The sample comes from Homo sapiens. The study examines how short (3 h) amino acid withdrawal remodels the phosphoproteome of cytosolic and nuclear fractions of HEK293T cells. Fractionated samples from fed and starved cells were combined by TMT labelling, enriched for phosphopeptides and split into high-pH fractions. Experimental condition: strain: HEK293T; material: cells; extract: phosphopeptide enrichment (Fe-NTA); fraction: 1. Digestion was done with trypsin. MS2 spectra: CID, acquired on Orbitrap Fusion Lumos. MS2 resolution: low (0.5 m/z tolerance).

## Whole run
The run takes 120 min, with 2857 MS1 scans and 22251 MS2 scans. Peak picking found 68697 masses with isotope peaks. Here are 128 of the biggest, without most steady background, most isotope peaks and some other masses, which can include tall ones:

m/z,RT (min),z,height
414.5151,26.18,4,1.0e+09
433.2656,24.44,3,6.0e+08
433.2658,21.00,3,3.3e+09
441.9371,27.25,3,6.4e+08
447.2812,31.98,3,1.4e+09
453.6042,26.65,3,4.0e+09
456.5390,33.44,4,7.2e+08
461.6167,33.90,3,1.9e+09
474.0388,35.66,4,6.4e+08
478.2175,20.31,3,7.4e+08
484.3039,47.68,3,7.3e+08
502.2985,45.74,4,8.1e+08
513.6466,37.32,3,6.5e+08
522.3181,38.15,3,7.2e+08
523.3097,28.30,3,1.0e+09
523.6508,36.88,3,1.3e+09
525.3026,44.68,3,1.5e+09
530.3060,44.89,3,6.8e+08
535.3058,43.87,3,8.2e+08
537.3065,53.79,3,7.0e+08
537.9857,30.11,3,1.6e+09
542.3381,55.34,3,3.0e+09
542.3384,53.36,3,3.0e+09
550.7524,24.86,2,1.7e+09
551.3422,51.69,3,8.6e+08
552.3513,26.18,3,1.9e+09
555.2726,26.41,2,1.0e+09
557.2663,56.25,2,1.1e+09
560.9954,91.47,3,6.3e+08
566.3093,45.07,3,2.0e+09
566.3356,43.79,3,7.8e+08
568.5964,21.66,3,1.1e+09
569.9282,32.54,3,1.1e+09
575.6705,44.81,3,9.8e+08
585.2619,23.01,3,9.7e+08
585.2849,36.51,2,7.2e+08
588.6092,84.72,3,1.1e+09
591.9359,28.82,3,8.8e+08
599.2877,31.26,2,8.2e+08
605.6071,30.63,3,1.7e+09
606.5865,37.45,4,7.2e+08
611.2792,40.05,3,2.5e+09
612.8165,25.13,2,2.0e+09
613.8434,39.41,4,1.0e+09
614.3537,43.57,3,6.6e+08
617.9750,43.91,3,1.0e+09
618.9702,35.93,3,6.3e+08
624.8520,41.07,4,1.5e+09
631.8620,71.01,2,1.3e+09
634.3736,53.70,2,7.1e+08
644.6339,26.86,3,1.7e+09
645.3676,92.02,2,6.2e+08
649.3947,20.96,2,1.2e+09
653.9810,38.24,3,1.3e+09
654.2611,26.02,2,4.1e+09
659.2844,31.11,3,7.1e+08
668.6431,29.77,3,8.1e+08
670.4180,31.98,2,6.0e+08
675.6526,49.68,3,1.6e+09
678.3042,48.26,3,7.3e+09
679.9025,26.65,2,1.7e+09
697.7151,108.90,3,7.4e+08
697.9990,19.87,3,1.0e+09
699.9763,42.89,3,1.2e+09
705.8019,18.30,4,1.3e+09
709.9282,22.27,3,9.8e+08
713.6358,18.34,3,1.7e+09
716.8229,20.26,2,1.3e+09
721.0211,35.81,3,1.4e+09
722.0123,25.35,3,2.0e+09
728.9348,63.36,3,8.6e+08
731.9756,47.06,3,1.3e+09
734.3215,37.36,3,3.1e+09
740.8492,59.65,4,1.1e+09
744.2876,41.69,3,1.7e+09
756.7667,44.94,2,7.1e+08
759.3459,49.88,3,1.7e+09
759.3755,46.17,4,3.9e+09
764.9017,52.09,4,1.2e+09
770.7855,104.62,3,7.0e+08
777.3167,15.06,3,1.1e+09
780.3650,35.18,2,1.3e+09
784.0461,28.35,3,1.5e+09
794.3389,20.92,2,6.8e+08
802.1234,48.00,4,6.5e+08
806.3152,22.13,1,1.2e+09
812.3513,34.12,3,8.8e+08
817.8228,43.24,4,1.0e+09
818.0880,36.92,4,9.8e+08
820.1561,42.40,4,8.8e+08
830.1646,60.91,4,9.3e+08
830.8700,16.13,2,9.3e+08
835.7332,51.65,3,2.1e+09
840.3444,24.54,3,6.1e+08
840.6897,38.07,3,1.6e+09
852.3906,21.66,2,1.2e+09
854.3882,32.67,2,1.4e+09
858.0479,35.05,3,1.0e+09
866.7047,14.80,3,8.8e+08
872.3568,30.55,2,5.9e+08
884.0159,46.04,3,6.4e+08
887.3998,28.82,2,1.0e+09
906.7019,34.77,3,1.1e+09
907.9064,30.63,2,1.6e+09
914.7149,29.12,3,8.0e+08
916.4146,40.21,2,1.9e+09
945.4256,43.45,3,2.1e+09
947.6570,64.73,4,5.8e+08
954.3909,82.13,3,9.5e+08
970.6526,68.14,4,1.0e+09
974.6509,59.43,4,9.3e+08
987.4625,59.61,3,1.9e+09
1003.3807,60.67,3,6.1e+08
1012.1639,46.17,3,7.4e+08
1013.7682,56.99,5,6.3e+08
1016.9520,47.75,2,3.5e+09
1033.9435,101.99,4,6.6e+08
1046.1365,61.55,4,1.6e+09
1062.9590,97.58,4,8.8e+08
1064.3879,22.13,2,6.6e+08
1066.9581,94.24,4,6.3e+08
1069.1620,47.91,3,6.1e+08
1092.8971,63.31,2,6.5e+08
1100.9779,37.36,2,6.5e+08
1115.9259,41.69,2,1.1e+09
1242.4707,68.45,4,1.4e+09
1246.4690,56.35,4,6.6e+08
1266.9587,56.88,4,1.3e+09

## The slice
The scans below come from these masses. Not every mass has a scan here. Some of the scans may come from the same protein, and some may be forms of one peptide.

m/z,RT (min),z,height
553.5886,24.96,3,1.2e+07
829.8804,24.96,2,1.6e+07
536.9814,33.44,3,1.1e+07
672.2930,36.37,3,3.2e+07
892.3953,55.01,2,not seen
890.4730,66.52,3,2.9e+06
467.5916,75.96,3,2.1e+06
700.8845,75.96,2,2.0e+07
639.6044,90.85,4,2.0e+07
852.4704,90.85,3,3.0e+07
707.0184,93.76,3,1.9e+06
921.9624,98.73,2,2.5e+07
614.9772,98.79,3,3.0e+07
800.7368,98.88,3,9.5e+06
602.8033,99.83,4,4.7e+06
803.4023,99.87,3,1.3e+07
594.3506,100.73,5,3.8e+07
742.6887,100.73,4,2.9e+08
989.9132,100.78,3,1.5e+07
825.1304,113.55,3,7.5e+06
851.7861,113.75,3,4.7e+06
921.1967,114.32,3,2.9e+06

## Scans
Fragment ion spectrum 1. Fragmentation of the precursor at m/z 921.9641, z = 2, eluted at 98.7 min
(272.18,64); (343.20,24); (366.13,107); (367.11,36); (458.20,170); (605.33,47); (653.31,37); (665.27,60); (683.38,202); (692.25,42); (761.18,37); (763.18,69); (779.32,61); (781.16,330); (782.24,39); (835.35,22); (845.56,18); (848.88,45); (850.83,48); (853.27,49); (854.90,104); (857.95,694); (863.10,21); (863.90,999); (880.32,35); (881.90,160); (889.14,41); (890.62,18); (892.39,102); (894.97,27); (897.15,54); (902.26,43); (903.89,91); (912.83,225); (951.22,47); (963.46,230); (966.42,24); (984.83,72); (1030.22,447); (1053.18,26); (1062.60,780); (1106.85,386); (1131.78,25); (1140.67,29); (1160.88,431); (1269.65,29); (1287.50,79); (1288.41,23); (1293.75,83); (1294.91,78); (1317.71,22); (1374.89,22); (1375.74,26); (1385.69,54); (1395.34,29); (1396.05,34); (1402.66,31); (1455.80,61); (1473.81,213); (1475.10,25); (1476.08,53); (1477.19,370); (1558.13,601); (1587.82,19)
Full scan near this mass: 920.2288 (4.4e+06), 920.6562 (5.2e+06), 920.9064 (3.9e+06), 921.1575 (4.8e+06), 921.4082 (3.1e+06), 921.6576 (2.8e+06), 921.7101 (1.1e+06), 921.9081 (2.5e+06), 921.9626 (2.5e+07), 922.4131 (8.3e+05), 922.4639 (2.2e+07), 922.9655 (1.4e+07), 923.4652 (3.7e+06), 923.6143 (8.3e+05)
Proposed peptides:
1. [TMT6plex]-IDFSSIAVPGTSS[Phospho]PR	0.85
2. [TMT6plex]-IDFSSIAVPGTS[Phospho]SPR	0.15
Peak annotations under the best match:
272.18 → y2
343.20 → b1
458.20 → b2
605.33 → b3
683.38 → y7-H3PO4
692.25 → b4
763.18 → y7-H2O
779.32 → b5
781.16 → y7
853.27 → y9-H3PO4
880.32 → y8
892.39 → b6
912.83 → prec-H2O++
951.22 → y9
963.46 → b7
966.42 → y10-H3PO4
1062.60 → b8
1140.67 → y12-H3PO4
1287.50 → y13-H3PO4
1288.41 → y13-H3PO4 isotope
1317.71 → b11
1385.69 → y13
1402.66 → y14-H3PO4
1473.81 → b13-H3PO4

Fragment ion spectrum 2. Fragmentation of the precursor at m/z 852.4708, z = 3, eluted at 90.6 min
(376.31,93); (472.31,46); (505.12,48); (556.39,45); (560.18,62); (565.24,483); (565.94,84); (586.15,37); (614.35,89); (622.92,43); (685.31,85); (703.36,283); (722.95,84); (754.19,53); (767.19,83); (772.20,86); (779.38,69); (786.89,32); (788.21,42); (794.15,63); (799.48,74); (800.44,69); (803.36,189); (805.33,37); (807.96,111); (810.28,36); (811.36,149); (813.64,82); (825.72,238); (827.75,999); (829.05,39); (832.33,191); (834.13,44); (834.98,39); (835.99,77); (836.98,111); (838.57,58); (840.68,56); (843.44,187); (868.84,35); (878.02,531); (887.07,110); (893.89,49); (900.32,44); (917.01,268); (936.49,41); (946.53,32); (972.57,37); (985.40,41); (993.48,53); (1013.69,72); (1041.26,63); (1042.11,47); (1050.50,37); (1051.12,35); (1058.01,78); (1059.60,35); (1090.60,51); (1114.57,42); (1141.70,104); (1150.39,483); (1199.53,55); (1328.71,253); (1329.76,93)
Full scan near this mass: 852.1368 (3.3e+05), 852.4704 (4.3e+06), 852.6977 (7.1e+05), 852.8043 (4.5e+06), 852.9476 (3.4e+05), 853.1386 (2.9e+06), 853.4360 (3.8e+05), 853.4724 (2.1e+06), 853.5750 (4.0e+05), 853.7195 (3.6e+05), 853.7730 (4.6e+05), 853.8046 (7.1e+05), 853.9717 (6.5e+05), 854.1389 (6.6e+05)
Proposed peptides:
1. [TMT6plex]-LENVSQLSLDK[TMT6plex]S[Phospho]PTEK[TMT6plex]	0.99
Peak annotations:
376.31 → y1
472.31 → b2
565.24 → y6-H3PO4++
586.15 → b3
614.35 → y6++
622.92 → y7-H3PO4++
685.31 → b4
703.36 → y4
722.95 → y9-H3PO4++
779.38 → y10-H3PO4++
843.44 → b11++ or y11-H3PO4++
878.02 → b12-H3PO4++
887.07 → y12-H3PO4++
900.32 → b6
993.48 → y14-H3PO4++
1058.01 → y15-H3PO4++
1090.60 → b15++
1328.71 → b10
1329.76 → b10 isotope

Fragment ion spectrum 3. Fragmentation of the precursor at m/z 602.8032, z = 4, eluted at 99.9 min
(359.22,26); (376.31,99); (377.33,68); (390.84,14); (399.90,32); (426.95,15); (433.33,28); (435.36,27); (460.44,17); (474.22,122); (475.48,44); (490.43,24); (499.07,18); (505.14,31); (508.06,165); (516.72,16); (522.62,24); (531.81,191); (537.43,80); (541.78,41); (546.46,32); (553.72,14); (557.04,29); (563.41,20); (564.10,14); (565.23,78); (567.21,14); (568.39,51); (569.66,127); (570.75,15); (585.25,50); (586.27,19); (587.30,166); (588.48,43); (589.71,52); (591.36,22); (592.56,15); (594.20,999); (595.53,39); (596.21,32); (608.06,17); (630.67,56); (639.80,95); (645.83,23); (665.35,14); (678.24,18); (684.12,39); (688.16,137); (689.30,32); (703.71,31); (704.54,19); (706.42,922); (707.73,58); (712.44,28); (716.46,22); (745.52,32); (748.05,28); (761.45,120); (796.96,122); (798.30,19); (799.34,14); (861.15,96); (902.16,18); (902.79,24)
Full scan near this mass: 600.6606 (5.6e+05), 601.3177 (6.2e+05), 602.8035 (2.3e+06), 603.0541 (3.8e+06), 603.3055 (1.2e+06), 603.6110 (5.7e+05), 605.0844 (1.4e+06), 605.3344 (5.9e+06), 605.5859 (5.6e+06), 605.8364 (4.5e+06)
Proposed peptides:
1. [TMT6plex]-S[Phospho]LPRPHDFFDAQTLDAIR	0.99
Peak annotations:
359.22 → y3
474.22 → y4
508.06 → b7-H3PO4++ or b10+++
531.81 → b11+++
587.30 → y5
588.48 → y5 isotope
639.80 → y11-H2O++ or b14-H2O+++
688.16 → y6
689.30 → y6 isotope
706.42 → y12++
712.44 → b10-H3PO4++
748.05 → b11-H3PO4++
761.45 → b10++
796.96 → b11++
861.15 → b12++

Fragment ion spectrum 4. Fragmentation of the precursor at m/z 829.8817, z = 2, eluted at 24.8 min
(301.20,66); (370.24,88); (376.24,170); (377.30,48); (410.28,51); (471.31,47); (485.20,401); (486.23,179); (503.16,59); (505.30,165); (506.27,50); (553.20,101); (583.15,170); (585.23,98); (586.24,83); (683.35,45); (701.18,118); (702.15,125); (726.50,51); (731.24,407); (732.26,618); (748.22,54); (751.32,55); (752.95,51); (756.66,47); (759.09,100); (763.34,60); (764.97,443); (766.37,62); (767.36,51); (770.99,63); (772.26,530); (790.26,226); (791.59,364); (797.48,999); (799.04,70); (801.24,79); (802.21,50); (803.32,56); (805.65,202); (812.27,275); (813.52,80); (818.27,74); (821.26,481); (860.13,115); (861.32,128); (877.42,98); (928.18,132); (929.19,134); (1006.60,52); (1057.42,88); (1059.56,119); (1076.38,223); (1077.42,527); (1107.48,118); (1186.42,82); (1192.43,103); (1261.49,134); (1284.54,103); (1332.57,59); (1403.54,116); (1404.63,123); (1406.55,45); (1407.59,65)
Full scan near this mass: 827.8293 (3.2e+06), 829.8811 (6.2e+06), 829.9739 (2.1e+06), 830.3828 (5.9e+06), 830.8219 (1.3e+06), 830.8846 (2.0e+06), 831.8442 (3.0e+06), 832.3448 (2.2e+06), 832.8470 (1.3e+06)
Proposed peptides:
1. [TMT6plex]-AS[Phospho]DSEEPEEK[TMT6plex]	0.98
Peak annotations:
301.20 → b1
370.24 → b2-H3PO4
376.24 → y1
377.30 → y1 isotope
485.20 → b3-H3PO4
486.23 → b3-H3PO4 isotope
505.30 → y2
506.27 → y2 isotope
583.15 → b3
701.18 → b5-H3PO4
731.24 → y4
799.04 → b5
821.26 → prec-H2O++
860.13 → y5
928.18 → b6
1076.38 → y7

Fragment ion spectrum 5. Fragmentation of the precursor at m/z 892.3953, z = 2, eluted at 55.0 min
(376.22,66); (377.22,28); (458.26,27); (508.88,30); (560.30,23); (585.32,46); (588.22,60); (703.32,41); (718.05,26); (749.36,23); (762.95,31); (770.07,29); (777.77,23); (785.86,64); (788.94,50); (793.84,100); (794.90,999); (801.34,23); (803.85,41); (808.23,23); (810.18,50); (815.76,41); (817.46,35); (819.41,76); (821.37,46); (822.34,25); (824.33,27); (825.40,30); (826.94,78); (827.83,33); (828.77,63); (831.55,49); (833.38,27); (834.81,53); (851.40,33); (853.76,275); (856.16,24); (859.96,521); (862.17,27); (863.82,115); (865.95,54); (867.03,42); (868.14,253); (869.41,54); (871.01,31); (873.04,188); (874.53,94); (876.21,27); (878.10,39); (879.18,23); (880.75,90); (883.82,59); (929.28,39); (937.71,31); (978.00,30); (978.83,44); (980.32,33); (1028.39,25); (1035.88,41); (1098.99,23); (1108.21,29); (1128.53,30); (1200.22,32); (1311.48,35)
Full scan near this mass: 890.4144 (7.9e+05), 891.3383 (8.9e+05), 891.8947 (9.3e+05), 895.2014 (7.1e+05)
Proposed peptides: no peptide assigned

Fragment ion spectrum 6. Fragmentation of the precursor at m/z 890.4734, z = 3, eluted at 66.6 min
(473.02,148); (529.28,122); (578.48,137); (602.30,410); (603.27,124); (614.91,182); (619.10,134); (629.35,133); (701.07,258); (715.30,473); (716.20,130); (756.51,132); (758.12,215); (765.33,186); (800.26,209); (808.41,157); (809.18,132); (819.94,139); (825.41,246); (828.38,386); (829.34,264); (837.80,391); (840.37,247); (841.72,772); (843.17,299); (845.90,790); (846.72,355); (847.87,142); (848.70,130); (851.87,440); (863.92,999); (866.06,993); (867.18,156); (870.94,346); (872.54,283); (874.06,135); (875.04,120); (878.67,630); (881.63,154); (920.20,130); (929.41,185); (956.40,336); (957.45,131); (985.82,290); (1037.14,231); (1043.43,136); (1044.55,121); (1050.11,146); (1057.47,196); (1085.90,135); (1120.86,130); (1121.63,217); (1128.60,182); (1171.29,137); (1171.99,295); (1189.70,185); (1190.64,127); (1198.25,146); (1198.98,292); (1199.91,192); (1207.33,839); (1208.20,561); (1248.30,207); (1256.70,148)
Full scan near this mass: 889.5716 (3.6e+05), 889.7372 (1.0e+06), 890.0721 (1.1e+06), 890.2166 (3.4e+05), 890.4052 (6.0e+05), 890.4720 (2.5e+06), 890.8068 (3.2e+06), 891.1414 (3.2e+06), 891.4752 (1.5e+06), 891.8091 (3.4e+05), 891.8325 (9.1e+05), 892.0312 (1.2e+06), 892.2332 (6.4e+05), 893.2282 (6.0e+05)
Proposed peptides:
1. [TMT6plex]-TAAELLQSQGSQAGGS[Phospho]QTLK[TMT6plex]R	0.75
2. [TMT6plex]-TAAELLQSQGSQAGGSQT[Phospho]LK[TMT6plex]R	0.20
Peak annotations under the best match:
473.02 → b3
602.30 → b4
603.27 → b4 isotope
614.91 → b10++ or y15+++
715.30 → b5
716.20 → b5 isotope
758.12 → b13++
828.38 → b6
829.34 → b6 isotope
872.54 → y15-H3PO4++
956.40 → b7
957.45 → b7 isotope
1043.43 → b8
1050.11 → y18-H3PO4++
1057.47 → y8-H3PO4
1128.60 → y9-H3PO4
1248.30 → b20++

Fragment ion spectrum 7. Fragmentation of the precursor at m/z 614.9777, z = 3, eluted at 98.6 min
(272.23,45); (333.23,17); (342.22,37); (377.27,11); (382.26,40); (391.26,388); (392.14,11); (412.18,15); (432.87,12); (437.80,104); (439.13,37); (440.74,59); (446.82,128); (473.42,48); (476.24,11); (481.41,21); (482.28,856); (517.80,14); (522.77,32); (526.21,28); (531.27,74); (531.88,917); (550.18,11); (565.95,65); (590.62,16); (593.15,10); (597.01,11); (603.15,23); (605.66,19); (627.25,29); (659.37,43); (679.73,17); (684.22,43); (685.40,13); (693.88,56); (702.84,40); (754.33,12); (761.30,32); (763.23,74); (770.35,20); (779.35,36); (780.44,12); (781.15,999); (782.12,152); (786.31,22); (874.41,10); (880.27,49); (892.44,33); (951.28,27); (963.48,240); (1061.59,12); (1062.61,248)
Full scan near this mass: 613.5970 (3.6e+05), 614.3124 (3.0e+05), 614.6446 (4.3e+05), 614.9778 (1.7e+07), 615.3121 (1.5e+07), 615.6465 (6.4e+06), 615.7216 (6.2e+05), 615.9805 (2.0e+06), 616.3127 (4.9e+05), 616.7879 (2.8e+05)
Same neutral mass as scan 1, at another charge and at about the same time. Recurring here: scan 1's b5, b6, b7, b8, y2, y7, y8 and y9.
Proposed peptides:
1. [TMT6plex]-IDFSSIAVPGTSS[Phospho]PR	0.95
Peak annotations:
272.23 → y2
342.22 → y7-H3PO4++
382.26 → y7-H2O++
391.26 → y7++
437.80 → b6-H2O++
439.13 → y3
440.74 → y8++
446.82 → b6++
482.28 → b7++
522.77 → b8-H2O++
526.21 → y4
531.88 → b8++
627.25 → y5
659.37 → b11++
684.22 → y6
685.40 → y6 isotope
702.84 → b12++
761.30 → b5-H2O
763.23 → y7-H2O
779.35 → b5
780.44 → b5 isotope
781.15 → y7
782.12 → y7 isotope
880.27 → y8
892.44 → b6
951.28 → y9
963.48 → b7
1062.61 → b8

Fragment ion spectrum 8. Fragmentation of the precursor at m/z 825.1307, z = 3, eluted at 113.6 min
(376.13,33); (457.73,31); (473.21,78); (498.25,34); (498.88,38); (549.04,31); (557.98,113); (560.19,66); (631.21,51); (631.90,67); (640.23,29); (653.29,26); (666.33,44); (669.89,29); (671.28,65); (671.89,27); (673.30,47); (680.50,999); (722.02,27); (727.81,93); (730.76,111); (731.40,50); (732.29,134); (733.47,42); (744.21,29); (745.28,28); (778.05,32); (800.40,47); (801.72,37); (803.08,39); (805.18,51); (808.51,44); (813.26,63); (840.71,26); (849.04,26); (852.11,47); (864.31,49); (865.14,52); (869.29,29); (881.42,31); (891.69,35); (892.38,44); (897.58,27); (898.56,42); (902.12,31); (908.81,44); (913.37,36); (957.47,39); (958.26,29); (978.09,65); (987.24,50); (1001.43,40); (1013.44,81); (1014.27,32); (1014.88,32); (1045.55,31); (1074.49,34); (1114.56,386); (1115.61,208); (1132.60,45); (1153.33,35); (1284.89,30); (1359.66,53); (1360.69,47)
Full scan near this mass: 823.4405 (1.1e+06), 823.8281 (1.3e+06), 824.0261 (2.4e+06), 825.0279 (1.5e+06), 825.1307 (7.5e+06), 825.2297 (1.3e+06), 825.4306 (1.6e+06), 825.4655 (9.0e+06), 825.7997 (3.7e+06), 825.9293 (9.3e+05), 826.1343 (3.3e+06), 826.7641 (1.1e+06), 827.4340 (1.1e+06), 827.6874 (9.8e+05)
Proposed peptides:
1. [TMT6plex]-FPPEITVTPPT[Phospho]PTLLSPK[TMT6plex]	0.85
2. [TMT6plex]-FPPEITVTPPTPT[Phospho]LLSPK[TMT6plex]	0.10
Peak annotations under the best match:
376.13 → y1
473.21 → y2
557.98 → b8++
560.19 → y3
673.30 → y4
680.50 → y10++
730.76 → y11++
813.26 → b5
957.47 → b15++
1013.44 → b7
1014.27 → b7 isotope
1114.56 → b8
1115.61 → b8 isotope
1359.66 → y10
1360.69 → y10 isotope

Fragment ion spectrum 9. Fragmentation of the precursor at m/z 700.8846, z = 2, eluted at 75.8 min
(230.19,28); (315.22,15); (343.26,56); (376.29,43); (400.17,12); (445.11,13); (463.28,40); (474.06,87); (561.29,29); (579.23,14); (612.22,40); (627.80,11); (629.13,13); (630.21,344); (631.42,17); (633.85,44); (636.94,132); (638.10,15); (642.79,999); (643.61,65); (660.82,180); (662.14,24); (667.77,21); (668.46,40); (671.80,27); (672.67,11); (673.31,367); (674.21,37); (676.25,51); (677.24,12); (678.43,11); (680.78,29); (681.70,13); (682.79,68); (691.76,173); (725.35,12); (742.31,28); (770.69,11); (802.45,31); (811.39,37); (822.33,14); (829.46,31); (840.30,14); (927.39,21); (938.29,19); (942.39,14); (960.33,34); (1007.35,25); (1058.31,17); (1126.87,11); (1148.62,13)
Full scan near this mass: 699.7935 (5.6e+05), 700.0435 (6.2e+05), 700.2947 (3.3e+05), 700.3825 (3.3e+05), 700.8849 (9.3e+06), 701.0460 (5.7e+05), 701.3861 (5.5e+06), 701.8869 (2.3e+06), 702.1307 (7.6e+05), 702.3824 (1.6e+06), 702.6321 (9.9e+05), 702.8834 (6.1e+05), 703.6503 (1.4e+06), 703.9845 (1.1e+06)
Proposed peptides:
1. [TMT6plex]-IMSS[Phospho]PLSK[TMT6plex]	0.99
Peak annotations:
343.26 → b1
376.29 → y1
463.28 → y2
561.29 → b3
630.21 → b4-H3PO4
673.31 → y4
674.21 → y4 isotope
691.76 → prec-H2O++
742.31 → y5-H3PO4
829.46 → y6-H3PO4
1007.35 → b7-H2O

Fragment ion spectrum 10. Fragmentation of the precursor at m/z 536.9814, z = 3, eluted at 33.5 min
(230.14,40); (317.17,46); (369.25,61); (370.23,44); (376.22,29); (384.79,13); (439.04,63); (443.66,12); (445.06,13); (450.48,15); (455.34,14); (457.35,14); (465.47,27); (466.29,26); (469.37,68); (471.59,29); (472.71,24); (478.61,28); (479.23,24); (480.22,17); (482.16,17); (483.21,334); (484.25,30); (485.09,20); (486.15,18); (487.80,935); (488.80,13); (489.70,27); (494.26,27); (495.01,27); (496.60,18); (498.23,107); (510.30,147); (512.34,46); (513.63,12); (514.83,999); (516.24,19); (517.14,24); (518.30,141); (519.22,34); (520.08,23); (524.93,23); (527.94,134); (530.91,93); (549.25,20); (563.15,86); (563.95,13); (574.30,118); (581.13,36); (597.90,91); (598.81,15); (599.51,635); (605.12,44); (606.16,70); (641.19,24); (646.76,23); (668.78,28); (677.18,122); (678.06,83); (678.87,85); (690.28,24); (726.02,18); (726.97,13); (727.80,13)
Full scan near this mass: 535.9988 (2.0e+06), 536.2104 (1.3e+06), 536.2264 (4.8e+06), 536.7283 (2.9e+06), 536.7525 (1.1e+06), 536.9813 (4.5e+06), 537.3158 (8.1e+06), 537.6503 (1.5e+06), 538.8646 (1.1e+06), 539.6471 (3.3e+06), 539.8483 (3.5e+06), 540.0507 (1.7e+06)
Proposed peptides:
1. [TMT6plex]-SPS[Phospho]PK[TMT6plex]PTK[TMT6plex]	0.85
2. [TMT6plex]-S[Phospho]PSPK[TMT6plex]PTK[TMT6plex]	0.10
Peak annotations under the best match:
317.17 → b1
376.22 → y1
469.37 → b5-H3PO4++
483.21 → b3-H3PO4
484.25 → b3-H3PO4 isotope
514.83 → y5++
518.30 → b5++
530.91 → prec-H2O+++
549.25 → y6-H3PO4++
563.15 → b3-H2O
563.95 → b3-H2O isotope
574.30 → y3
581.13 → b3
597.90 → y7-H3PO4++
646.76 → y7++

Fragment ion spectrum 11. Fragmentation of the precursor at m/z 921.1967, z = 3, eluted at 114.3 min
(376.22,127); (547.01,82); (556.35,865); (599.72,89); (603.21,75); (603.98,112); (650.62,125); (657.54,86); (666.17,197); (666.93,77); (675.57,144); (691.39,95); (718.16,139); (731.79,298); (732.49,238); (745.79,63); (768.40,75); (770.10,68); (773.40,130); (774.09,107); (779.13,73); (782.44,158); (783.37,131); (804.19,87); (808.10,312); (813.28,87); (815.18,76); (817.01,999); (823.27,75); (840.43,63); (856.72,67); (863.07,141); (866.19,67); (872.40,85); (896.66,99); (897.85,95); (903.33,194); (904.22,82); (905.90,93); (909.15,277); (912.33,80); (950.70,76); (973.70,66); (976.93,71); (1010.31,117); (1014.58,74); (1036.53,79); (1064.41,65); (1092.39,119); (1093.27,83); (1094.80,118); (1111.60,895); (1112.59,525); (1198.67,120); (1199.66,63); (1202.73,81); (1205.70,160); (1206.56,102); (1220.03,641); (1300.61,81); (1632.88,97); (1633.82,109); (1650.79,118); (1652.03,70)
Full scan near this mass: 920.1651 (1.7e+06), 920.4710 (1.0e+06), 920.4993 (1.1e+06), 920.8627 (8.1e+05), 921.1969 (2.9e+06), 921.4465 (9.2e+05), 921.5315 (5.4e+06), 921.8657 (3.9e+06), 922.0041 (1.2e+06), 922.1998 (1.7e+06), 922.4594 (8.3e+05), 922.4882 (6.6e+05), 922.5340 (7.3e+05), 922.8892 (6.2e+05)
Proposed peptides:
1. [TMT6plex]-LIASS[Phospho]PTLISGITSPPLLDSIK[TMT6plex]	0.70
2. [TMT6plex]-LIAS[Phospho]SPTLISGITSPPLLDSIK[TMT6plex]	0.15
Peak annotations under the best match:
376.22 → y1
556.35 → y8++
599.72 → y9++
650.62 → y10++
675.57 → b11++
691.39 → y4
731.79 → b12++
770.10 → y13-H2O++
773.40 → b13-H2O++
779.13 → y13++
782.44 → b13++
817.01 → b14-H2O++
1014.58 → y7
1036.53 → b18++
1092.39 → b8
1093.27 → b8 isotope
1111.60 → y8
1112.59 → y8 isotope
1198.67 → y9
1199.66 → y9 isotope
1205.70 → b9
1206.56 → b9 isotope
1650.79 → b14

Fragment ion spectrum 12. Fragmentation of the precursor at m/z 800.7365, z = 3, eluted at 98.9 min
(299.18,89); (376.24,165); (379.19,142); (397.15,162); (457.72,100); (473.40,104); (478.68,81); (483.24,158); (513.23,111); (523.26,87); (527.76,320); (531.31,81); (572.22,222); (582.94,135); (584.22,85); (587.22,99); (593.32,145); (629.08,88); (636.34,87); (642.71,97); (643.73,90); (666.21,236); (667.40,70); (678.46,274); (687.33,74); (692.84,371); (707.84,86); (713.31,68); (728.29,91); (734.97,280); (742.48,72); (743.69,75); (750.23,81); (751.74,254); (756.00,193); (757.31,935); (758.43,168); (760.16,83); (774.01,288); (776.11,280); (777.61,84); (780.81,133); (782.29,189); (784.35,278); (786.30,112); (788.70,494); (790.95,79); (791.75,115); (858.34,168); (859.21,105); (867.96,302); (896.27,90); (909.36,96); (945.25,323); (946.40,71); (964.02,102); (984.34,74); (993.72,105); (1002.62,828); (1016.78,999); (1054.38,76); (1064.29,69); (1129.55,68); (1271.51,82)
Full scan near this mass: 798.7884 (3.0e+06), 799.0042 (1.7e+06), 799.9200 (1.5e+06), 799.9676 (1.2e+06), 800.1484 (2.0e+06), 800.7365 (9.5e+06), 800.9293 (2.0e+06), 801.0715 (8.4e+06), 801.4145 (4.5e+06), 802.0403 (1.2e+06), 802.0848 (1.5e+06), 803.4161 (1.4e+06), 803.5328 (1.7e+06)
Proposed peptides:
1. [TMT6plex]-S[Phospho]PGDFTSAAQLASTPFHK[TMT6plex]	0.99
Peak annotations:
376.24 → y1
379.19 → y4++
397.15 → b1
473.40 → y6++
513.23 → y2
523.26 → b9-H3PO4++ or a3
572.22 → b9++
587.22 → b10-H3PO4++
636.34 → b10++ or y16+++
666.21 → b4
667.40 → b4 isotope
692.84 → b11++
728.29 → b12++
743.69 → y12++
757.31 → y4
758.43 → y4 isotope
858.34 → y5
859.21 → y5 isotope
867.96 → y14++
896.27 → b6-H2O
945.25 → y6
946.40 → y6 isotope
964.02 → b17-H3PO4++
984.34 → b7-NH3
1002.62 → y17++
1016.78 → y7
1054.38 → b8-H2O
1129.55 → y8
1271.51 → b10

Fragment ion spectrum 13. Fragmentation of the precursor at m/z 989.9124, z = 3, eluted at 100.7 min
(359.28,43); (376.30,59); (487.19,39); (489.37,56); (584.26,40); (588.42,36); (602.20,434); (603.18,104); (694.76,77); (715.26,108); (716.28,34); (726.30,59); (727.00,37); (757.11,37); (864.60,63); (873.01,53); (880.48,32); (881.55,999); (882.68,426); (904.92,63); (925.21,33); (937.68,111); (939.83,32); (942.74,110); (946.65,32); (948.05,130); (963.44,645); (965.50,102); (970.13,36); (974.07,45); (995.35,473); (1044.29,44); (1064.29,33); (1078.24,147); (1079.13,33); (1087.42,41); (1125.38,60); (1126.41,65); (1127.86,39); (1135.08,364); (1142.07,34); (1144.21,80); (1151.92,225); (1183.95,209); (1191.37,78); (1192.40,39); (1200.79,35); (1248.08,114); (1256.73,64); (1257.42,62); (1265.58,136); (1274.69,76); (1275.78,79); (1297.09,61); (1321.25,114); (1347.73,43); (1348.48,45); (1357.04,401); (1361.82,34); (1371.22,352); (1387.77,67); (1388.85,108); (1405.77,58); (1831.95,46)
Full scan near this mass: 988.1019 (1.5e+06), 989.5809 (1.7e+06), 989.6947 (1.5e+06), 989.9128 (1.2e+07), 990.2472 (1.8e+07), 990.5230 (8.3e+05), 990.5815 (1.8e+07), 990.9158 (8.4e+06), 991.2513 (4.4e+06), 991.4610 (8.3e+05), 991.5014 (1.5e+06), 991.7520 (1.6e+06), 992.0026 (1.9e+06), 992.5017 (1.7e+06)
Proposed peptides:
1. [TMT6plex]-EQDLPLAEAVRPK[TMT6plex]T[Phospho]PPVVIK[TMT6plex]	0.99
Peak annotations:
376.30 → y1
487.19 → b2
489.37 → y2
584.26 → b3-H2O
588.42 → y3
602.20 → b3
603.18 → b3 isotope
715.26 → b4
716.28 → b4 isotope
726.30 → b11++
873.01 → y12-H3PO4++
881.55 → y6
882.68 → y6 isotope
937.68 → y13-H3PO4++
995.35 → b14-H3PO4++
1078.24 → y16-H3PO4++
1125.38 → b8
1135.08 → y17-H3PO4++
1142.07 → b17-H3PO4++
1183.95 → y17++
1191.37 → b18-H3PO4++
1248.08 → b19-H3PO4++

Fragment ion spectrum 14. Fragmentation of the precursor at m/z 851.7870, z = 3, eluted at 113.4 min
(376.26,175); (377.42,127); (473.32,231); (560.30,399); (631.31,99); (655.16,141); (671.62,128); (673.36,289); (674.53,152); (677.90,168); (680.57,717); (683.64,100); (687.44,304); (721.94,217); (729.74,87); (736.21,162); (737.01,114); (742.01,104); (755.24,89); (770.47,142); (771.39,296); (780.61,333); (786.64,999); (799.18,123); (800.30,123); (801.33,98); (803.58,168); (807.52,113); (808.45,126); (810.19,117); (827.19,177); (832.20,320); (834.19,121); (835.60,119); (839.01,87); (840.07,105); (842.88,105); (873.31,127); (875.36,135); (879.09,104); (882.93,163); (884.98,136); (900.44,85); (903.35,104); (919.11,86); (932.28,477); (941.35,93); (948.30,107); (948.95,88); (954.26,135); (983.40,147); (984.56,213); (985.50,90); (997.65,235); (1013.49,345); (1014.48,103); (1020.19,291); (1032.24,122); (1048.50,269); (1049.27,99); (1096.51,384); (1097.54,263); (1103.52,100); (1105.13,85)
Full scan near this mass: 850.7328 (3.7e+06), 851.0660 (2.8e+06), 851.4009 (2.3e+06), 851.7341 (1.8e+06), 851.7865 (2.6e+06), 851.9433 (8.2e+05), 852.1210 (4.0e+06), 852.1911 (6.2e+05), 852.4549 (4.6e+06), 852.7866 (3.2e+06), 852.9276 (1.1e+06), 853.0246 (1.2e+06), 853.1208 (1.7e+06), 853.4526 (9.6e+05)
Relative to scan 8, the neutral mass is about 79.97 Da heavier. Shared peaks include scan 8's b7, y1, y2, y3, y4 and y10++. Moved by the same mass, divided by the ion's charge: that scan's b15++ to 997.65.
Proposed peptides:
1. [TMT6plex]-FPPEITVT[Phospho]PPT[Phospho]PTLLSPK[TMT6plex]	0.95
Peak annotations:
376.26 → y1
473.32 → y2
560.30 → y3
673.36 → y4
674.53 → y4 isotope
680.57 → y10++
786.64 → y5
835.60 → b13-H3PO4++
984.56 → y7
985.50 → y7 isotope
997.65 → b15++
1013.49 → b7
1014.48 → b7 isotope
1096.51 → b8-H3PO4
1097.54 → b8-H3PO4 isotope

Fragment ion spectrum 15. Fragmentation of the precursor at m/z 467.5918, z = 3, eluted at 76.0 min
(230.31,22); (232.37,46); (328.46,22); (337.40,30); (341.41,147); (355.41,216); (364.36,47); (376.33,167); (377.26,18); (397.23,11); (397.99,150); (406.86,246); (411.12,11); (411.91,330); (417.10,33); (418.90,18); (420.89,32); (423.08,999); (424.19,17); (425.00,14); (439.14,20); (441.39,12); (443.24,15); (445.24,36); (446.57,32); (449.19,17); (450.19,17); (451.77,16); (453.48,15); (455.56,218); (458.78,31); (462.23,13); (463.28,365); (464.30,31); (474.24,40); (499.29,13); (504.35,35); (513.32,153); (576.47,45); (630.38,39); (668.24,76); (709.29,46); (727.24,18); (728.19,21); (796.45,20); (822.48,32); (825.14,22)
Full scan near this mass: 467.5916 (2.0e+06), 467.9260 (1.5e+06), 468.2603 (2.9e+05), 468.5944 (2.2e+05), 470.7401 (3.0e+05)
Proposed peptides:
1. [TMT6plex]-IMSS[Phospho]PLSK[TMT6plex]	0.70
2. [TMT6plex]-IMS[Phospho]SPLSK[TMT6plex]	0.15
3. [TMT6plex]-VMS[Phospho]TPLSK[TMT6plex]	0.10
Peak annotations under the best match:
232.37 → y2++
337.40 → y4++
364.36 → b5-H3PO4++
376.33 → y1
377.26 → y1 isotope
411.91 → y5-H2O++
445.24 → y2-H2O
455.56 → y6-H2O++ or y6-NH3++
463.28 → y2
474.24 → b2
504.35 → b7-H2O++
513.32 → b7++
576.47 → y3
630.38 → b4-H3PO4
728.19 → b4
822.48 → y5-H2O

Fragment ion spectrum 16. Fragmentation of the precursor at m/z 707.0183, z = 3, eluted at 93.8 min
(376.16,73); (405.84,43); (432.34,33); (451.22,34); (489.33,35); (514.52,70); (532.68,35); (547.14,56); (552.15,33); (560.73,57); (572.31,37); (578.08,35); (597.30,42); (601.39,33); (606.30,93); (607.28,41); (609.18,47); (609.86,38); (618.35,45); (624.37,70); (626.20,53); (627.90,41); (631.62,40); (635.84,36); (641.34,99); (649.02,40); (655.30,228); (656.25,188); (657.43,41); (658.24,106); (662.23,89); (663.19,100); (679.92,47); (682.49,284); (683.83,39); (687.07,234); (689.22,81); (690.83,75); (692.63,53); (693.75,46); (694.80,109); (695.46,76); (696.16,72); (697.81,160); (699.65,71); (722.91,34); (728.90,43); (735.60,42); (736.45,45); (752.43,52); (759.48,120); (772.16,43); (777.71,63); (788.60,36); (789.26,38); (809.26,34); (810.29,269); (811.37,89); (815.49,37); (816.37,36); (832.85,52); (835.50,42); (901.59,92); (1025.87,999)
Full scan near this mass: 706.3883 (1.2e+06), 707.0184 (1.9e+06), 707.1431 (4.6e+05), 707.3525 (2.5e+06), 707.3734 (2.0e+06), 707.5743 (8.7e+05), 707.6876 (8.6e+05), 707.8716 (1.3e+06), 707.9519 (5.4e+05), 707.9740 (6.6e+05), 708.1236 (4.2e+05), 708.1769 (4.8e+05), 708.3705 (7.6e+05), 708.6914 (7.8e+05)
Proposed peptides:
1. [TMT6plex]-TFANFPSGS[Phospho]PVSASTLAR	0.70
2. [TMT6plex]-TFANFPS[Phospho]GSPVSASTLAR	0.30
Peak annotations under the best match:
451.22 → y9++
547.14 → y5
606.30 → y13-H3PO4++
618.35 → y6
655.30 → y13++
658.24 → b10++
663.19 → b4
810.29 → b5
811.37 → b5 isotope
901.59 → y9

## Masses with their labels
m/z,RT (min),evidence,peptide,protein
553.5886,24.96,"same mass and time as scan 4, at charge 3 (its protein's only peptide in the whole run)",[TMT6plex]-AS[Phospho]DSEEPEEK[TMT6plex],LNPK (rests on one peptide)
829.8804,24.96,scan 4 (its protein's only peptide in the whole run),[TMT6plex]-AS[Phospho]DSEEPEEK[TMT6plex],LNPK (rests on one peptide)
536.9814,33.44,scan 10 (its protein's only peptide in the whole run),[TMT6plex]-SPS[Phospho]PK[TMT6plex]PTK[TMT6plex] (site uncertain),RNPS1 (or a close relative) (rests on one peptide)
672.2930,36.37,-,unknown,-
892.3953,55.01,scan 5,unknown,-
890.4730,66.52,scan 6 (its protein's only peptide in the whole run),[TMT6plex]-TAAELLQSQGSQAGGS[Phospho]QTLK[TMT6plex]R (site uncertain),SEPTIN6 (rests on one peptide)
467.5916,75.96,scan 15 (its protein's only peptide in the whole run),[TMT6plex]-IMSS[Phospho]PLSK[TMT6plex] (site uncertain),RPL26L1 (or a close relative) (rests on one peptide)
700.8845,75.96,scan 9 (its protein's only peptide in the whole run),[TMT6plex]-IMSS[Phospho]PLSK[TMT6plex],RPL26L1 (or a close relative) (rests on one peptide)
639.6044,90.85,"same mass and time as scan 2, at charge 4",[TMT6plex]-LENVSQLSLDK[TMT6plex]S[Phospho]PTEK[TMT6plex],PARG
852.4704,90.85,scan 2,[TMT6plex]-LENVSQLSLDK[TMT6plex]S[Phospho]PTEK[TMT6plex],PARG
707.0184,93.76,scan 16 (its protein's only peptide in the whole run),[TMT6plex]-TFANFPSGS[Phospho]PVSASTLAR (site uncertain),XIAP (rests on one peptide)
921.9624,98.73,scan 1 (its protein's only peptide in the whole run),[TMT6plex]-IDFSSIAVPGTSS[Phospho]PR (site uncertain),DDI2 (rests on one peptide)
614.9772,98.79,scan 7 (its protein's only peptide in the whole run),[TMT6plex]-IDFSSIAVPGTSS[Phospho]PR,DDI2 (rests on one peptide)
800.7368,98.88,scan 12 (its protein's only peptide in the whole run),[TMT6plex]-S[Phospho]PGDFTSAAQLASTPFHK[TMT6plex],BUB1 (rests on one peptide)
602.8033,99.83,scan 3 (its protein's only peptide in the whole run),[TMT6plex]-S[Phospho]LPRPHDFFDAQTLDAIR,AEBP2 (rests on one peptide)
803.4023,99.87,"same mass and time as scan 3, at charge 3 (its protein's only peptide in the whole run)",[TMT6plex]-S[Phospho]LPRPHDFFDAQTLDAIR,AEBP2 (rests on one peptide)
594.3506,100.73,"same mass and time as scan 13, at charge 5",[TMT6plex]-EQDLPLAEAVRPK[TMT6plex]T[Phospho]PPVVIK[TMT6plex],SYAP1
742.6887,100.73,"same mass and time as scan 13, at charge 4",[TMT6plex]-EQDLPLAEAVRPK[TMT6plex]T[Phospho]PPVVIK[TMT6plex],SYAP1
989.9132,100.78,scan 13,[TMT6plex]-EQDLPLAEAVRPK[TMT6plex]T[Phospho]PPVVIK[TMT6plex],SYAP1
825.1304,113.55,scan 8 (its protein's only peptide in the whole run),[TMT6plex]-FPPEITVTPPT[Phospho]PTLLSPK[TMT6plex] (site uncertain),CABIN1 (rests on one peptide)
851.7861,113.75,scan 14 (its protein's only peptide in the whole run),[TMT6plex]-FPPEITVT[Phospho]PPT[Phospho]PTLLSPK[TMT6plex],CABIN1 (rests on one peptide)
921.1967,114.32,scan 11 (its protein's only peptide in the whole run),[TMT6plex]-LIASS[Phospho]PTLISGITSPPLLDSIK[TMT6plex] (site uncertain),ZNF362 (rests on one peptide)